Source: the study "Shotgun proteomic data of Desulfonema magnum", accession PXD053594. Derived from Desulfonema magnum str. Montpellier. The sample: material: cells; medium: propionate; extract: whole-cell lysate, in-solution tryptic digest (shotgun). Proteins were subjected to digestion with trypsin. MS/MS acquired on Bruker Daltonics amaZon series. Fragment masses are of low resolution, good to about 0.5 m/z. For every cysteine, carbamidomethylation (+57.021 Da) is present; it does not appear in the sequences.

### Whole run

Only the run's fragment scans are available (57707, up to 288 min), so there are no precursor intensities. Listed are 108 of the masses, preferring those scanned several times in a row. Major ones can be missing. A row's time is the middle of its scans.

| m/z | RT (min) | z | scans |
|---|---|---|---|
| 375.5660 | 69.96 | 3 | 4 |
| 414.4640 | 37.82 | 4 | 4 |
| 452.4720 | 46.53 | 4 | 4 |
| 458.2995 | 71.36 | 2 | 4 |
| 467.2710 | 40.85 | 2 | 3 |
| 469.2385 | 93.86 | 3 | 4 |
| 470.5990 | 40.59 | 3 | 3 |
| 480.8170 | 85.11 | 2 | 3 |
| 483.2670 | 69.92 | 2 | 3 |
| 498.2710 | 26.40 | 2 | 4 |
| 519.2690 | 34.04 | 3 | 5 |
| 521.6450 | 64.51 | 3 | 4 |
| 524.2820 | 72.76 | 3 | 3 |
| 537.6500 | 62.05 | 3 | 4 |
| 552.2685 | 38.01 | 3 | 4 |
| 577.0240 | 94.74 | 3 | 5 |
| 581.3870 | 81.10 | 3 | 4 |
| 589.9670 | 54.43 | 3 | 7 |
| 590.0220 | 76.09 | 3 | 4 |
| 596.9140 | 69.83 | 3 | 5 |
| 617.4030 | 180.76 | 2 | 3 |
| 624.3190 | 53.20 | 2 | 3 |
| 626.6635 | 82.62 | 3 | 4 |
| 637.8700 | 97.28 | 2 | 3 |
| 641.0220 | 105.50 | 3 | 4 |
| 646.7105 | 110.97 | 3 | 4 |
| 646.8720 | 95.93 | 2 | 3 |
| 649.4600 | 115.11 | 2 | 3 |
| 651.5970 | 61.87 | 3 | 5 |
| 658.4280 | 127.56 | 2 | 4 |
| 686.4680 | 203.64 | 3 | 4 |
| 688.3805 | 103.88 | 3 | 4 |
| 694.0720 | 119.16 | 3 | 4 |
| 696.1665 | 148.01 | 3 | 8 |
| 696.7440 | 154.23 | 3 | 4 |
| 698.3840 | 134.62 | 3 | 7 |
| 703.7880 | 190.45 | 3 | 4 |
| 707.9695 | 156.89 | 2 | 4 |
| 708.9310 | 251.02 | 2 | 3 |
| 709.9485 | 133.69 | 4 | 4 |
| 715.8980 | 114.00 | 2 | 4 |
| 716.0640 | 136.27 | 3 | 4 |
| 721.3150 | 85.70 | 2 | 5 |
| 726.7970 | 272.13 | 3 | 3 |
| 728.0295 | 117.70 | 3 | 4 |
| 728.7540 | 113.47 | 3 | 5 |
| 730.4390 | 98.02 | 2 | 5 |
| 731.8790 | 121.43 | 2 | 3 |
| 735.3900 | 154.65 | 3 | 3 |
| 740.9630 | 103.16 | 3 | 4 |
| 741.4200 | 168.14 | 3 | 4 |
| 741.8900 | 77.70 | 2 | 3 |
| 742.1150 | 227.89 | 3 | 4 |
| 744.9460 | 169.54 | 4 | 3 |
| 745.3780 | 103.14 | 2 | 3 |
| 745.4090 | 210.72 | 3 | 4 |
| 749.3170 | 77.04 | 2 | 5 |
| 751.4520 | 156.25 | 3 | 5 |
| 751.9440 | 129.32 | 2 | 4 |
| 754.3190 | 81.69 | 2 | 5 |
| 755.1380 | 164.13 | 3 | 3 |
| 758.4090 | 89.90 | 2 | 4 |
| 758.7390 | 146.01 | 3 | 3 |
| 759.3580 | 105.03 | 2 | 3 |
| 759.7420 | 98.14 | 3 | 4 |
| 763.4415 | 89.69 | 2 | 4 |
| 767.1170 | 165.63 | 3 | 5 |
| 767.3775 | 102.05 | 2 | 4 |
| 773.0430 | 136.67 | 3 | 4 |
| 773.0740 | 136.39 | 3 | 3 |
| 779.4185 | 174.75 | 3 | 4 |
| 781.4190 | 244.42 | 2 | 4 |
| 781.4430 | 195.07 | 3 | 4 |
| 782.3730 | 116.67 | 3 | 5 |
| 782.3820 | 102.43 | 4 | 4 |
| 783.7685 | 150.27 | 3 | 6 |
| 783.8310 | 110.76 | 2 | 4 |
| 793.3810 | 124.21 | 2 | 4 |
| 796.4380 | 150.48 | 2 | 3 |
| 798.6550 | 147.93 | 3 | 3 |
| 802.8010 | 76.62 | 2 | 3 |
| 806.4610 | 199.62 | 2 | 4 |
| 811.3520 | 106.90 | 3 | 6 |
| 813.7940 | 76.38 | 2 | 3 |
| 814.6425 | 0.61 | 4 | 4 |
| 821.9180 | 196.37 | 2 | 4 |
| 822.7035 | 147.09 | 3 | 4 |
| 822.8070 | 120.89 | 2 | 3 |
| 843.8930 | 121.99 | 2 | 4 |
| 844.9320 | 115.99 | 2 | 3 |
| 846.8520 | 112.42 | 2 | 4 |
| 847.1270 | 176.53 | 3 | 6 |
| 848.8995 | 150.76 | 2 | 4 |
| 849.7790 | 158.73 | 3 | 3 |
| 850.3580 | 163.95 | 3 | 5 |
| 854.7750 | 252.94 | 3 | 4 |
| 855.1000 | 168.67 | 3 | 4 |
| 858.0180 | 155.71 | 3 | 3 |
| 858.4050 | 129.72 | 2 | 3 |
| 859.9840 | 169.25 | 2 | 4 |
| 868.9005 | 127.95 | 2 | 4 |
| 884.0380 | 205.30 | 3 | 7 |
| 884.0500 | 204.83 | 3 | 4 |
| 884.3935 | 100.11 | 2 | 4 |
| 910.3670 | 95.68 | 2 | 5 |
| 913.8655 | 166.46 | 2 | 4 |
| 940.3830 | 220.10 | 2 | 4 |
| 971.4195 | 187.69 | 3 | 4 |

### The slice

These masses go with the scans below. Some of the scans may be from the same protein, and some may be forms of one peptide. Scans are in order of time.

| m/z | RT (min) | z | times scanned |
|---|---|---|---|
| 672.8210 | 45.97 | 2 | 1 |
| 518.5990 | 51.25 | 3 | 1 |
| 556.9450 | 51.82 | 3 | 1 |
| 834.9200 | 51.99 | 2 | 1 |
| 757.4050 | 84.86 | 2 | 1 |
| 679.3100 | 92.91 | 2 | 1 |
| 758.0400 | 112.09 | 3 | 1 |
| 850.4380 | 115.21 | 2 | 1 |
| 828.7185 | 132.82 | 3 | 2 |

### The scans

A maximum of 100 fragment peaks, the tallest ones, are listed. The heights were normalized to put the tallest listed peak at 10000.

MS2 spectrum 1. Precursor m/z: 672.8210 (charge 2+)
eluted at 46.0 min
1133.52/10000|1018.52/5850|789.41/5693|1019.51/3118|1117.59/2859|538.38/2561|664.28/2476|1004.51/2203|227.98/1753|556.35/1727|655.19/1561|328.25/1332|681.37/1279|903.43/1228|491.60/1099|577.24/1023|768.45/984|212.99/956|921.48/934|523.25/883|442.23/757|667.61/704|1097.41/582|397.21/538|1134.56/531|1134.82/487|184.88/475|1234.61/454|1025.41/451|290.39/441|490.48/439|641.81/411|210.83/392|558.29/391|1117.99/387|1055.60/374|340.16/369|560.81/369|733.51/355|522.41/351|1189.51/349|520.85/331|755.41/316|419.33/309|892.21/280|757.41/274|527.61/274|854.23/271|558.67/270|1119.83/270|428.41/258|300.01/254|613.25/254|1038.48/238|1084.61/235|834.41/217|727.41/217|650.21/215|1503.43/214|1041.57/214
Best hit: VQITNPDSAEDR - 0.99
Interpreted peaks:
y3+: 419.33
y5+: 577.24
y7+: 789.41
y8+: 903.43
y9+: 1004.51
y10+: 1117.59
b2+: 227.98
b4+: 442.23
b5+: 556.35
b7+: 768.45
b10+: 1055.60
b5-H2O+: 538.38
b10-NH3+: 1038.48

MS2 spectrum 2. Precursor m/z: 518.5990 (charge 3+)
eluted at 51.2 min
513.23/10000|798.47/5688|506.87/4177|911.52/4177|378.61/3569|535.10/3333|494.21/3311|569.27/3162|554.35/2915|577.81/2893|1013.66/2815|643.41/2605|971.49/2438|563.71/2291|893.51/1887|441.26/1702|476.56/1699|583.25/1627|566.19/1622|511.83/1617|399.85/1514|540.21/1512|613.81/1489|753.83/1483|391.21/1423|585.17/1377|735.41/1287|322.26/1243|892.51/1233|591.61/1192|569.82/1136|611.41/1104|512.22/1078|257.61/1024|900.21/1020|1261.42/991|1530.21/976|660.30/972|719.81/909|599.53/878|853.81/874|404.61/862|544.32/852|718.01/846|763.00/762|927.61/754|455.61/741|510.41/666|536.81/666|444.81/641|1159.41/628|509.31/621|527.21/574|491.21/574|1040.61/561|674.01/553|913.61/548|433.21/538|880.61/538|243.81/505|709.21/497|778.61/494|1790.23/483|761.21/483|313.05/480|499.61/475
Best hit: FQHGISQLENPQR - 0.90
Interpreted peaks:
y4++: 257.61
y5+: 643.41
y5++: 322.26
y6++: 378.61
y8+: 971.49
b5+: 583.25
b7+: 798.47
b7++: 399.85
b8+: 911.52
b9+: 1040.61
b10++: 577.81
b5-NH3+: 566.19
b8-H2O+: 893.51
b9-H2O++: 511.83
b10-H2O++ or b10-NH3++: 569.27

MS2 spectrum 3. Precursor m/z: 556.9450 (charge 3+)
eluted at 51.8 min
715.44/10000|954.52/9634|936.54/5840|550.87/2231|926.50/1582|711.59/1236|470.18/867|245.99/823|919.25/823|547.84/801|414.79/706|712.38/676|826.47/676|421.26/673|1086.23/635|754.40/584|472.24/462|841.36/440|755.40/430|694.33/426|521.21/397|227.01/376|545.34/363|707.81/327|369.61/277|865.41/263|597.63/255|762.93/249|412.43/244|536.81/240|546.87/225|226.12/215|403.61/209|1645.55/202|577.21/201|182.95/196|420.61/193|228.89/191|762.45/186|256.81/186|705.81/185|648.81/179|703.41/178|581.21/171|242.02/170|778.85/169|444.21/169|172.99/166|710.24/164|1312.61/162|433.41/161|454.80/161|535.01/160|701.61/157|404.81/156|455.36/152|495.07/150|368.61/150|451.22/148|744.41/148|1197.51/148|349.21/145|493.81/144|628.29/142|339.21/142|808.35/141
Best hit: IDKDPNASIPQEDVK - 0.99
Interpreted peaks:
y4++: 245.99
y6+: 715.44
y7++: 414.79
y10++: 550.87
y12+: 1312.61
b7+: 754.40
b8+: 841.36
b8++: 421.26
b9+: 954.52
b8-H2O++: 412.43
b9-H2O+: 936.54
a9+: 926.50

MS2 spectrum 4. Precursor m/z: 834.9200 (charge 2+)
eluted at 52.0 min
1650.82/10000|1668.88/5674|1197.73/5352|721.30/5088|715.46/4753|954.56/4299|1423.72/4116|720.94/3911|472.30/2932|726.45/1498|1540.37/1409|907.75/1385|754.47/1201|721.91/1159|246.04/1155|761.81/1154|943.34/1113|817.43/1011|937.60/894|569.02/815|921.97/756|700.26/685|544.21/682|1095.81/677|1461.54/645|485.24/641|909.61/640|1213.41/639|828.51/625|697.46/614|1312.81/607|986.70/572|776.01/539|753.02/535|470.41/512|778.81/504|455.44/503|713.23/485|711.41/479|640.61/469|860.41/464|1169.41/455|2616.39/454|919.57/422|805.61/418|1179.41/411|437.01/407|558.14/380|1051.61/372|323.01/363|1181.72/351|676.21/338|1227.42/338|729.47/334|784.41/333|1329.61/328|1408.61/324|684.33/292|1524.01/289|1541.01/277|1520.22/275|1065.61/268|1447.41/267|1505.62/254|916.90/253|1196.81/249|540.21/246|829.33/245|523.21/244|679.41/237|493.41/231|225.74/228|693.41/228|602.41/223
The same neutral mass as scan 3, at another charge and at about the same time. Shared peaks include that scan's b7+, b9+, y6+ and y12+.
Best hit: IDKDPNASIPQEDVK - 0.99
Interpreted peaks:
y2+: 246.04
y6+: 715.46
y7+: 828.51
y9+: 986.70
y11+: 1197.73
y12+: 1312.81
y13++: 721.30
b4+: 472.30
b7+: 754.47
b9+: 954.56
b10+: 1051.61
b13+: 1423.72
b14++: 761.81
y6-H2O+: 697.46
b9-NH3+: 937.60
a7+: 726.45
y7+ M+1: 829.33

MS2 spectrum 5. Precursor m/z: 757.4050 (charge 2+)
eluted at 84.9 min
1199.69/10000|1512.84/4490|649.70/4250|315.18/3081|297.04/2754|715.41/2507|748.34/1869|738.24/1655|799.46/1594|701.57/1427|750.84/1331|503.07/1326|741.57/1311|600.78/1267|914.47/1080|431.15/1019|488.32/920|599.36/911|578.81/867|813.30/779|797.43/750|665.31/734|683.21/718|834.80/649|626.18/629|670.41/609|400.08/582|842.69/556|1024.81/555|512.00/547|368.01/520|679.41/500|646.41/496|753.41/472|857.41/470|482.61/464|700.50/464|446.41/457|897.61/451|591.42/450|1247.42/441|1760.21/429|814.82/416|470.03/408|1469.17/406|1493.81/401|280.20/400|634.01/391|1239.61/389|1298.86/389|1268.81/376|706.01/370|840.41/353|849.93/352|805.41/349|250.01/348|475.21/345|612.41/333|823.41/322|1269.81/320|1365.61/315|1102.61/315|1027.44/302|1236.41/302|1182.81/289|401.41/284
Best hit: SKVPGMDVPDEVIK - 0.99
Interpreted peaks:
y4+: 488.32
y6+: 700.50
y7+: 799.46
y8+: 914.47
y10+: 1102.61
y11+: 1199.69
y11++: 600.78
y12++: 649.70
b3+: 315.18
b7+: 715.41
y9-H2O+: 1027.44
b8-NH3+: 797.43
prec-H2O++: 748.34

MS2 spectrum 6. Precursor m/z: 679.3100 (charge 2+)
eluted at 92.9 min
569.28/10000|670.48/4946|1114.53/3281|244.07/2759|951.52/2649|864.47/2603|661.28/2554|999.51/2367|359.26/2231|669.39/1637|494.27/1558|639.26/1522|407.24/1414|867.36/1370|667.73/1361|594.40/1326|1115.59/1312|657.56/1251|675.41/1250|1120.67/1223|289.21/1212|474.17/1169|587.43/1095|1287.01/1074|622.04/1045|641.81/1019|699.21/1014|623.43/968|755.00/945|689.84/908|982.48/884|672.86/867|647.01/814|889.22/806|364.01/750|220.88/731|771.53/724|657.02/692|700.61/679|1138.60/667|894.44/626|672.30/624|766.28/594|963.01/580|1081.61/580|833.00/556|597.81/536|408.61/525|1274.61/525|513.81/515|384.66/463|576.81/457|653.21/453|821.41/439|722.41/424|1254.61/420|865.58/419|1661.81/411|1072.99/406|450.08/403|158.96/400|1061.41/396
Best hit: GYWSYNLDDPK - 0.99
Interpreted peaks:
y2+: 244.07
y3+: 359.26
y4+: 474.17
y5+: 587.43
y7+: 864.47
y8+: 951.52
y9++: 569.28
b3+: 407.24
b4+: 494.27
b6+: 771.53
b8+: 999.51
b9+: 1114.53
y10-H2O++: 641.81
b5-H2O+: 639.26
b7-NH3+: 867.36
b8-NH3+: 982.48
prec-H2O++: 670.48
y7+ M+1: 865.58
b9+ M+1: 1115.59

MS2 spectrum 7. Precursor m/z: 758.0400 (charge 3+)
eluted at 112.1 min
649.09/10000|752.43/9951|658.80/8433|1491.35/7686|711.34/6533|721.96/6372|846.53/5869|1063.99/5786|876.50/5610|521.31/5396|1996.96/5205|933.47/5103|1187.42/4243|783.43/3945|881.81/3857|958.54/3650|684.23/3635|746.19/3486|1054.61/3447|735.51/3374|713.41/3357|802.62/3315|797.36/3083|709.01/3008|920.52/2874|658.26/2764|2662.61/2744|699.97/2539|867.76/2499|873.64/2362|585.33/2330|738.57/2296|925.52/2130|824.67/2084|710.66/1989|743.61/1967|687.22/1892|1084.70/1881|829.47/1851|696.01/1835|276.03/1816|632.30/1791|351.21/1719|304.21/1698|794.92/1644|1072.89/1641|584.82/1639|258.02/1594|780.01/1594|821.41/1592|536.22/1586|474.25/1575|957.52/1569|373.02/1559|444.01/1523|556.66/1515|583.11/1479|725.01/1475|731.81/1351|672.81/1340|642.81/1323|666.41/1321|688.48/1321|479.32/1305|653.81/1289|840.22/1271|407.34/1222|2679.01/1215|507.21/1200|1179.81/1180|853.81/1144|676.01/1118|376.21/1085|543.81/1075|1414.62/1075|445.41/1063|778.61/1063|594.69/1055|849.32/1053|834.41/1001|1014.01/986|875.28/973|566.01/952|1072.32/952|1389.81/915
Best hit: KINAGVDFIQTQCIYNMEK - 0.99
Interpreted peaks:
y2+: 276.03
y3+: 407.34
y4+: 521.31
y5+: 684.23
y6+: 797.36
y7+: 957.52
y7++: 479.32
y18++: 1072.89
b9+: 958.54
b10++: 543.81
b11++: 594.69
b12++: 658.80
b13++: 738.57
b14++: 794.92
b15++: 876.50
b16++: 933.47
b17+: 1996.96
b18++: 1063.99
y9-H2O++: 584.82
b18-H2O++: 1054.61

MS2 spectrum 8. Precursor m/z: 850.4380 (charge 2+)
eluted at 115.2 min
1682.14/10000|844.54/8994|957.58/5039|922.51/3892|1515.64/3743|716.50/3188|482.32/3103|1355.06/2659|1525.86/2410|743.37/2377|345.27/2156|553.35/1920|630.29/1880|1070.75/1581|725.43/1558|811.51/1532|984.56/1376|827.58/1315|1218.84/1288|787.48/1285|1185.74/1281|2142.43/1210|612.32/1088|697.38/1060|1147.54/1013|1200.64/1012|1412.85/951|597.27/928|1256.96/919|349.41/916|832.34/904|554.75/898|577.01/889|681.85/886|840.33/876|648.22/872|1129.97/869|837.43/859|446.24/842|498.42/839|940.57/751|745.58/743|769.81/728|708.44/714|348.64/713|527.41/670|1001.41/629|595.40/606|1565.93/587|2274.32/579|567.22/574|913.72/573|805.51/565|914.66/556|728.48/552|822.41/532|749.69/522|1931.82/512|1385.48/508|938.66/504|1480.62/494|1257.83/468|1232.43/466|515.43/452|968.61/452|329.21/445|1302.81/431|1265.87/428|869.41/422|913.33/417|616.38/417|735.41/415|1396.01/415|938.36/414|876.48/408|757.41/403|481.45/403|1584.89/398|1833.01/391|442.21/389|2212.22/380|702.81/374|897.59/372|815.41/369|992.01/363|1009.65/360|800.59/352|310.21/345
Best hit: LAMQADILGAYAHGIR - 0.99
Interpreted peaks:
y3+: 345.27
y4+: 482.32
y5+: 553.35
y6+: 716.50
y7+: 787.48
y8+: 844.54
y9+: 957.58
y10+: 1070.75
y11+: 1185.74
y12+: 1256.96
y14+: 1515.64
b5+: 515.43
b6+: 630.29
b7+: 743.37
b9+: 913.72
b10+: 984.56
b11+: 1147.54
b12+: 1218.84
b14+: 1412.85
b15+: 1525.86
y8-NH3+: 827.58
y9-NH3+: 940.57
b5-NH3+: 498.42
b6-H2O+: 612.32
b7-H2O+: 725.43
b12-H2O+: 1200.64
y12+ M+1: 1257.83

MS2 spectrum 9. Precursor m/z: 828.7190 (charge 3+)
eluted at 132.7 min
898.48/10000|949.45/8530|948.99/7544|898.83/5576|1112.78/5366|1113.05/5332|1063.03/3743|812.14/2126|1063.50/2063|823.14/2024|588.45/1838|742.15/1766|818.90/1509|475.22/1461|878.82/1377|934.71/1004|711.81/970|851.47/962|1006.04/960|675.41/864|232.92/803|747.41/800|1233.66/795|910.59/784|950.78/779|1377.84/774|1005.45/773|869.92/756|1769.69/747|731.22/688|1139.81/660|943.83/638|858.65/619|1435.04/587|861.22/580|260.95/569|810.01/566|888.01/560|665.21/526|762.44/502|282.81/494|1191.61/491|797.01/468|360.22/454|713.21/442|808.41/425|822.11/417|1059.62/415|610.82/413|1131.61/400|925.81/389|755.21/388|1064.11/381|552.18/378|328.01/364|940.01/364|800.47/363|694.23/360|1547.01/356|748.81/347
Best hit: LFVDITGDYDQDEDKLSIGNVK - 0.99
Interpreted peaks:
y8+: 858.65
y13++: 731.22
y14++: 812.14
y15++: 869.92
y16++: 898.48
y17++: 948.99
y18++: 1005.45
y20++: 1112.78
y20+++: 742.15
b4+: 475.22
b5+: 588.45
b16++: 934.71
y17-H2O++: 940.01
b13-H2O++: 747.41
y19++ or b19++: 1063.03
prec-H2O+++: 823.14

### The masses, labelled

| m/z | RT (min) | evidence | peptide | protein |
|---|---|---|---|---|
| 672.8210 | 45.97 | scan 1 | VQITNPDSAEDR | Cadherin domain-containing protein, DUF4347 (A0A975BLU0) |
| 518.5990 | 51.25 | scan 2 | FQHGISQLENPQR | rpmC |
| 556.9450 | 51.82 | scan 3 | IDKDPNASIPQEDVK | Cadherin domain-containing protein, DUF4347 (A0A975BLU0) |
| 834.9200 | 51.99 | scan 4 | IDKDPNASIPQEDVK | Cadherin domain-containing protein, DUF4347 (A0A975BLU0) |
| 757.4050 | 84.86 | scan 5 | SKVPGMDVPDEVIK | Methylenetetrahydrofolate reductase (A0A975BLZ9) |
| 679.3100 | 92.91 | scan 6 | GYWSYNLDDPK | Cadherin domain-containing protein, DUF4347 (A0A975BLU0) |
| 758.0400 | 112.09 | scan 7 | KINAGVDFIQTQCIYNMEK | Methylenetetrahydrofolate reductase (A0A975BLZ9) |
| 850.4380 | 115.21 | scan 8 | LAMQADILGAYAHGIR | Methylenetetrahydrofolate reductase (A0A975BLZ9) |
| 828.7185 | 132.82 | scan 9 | LFVDITGDYDQDEDKLSIGNVK | Cadherin domain-containing protein, DUF4347 (A0A975BLU0) |

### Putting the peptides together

- Scans 1, 3, 4, 6 and 9: 4 peptides of Cadherin domain-containing protein, DUF4347 (dnm_038860, A0A975BLU0). These scans cover residues 423-437, 5062-5073, 5389-5410 and 6627-6637 of its 6794 residues.
- Scans 5, 7 and 8: 3 peptides of Methylenetetrahydrofolate reductase (dnm_036670, A0A975BLZ9). These scans cover residues 87-102, 179-197 and 234-247 of its 308 residues.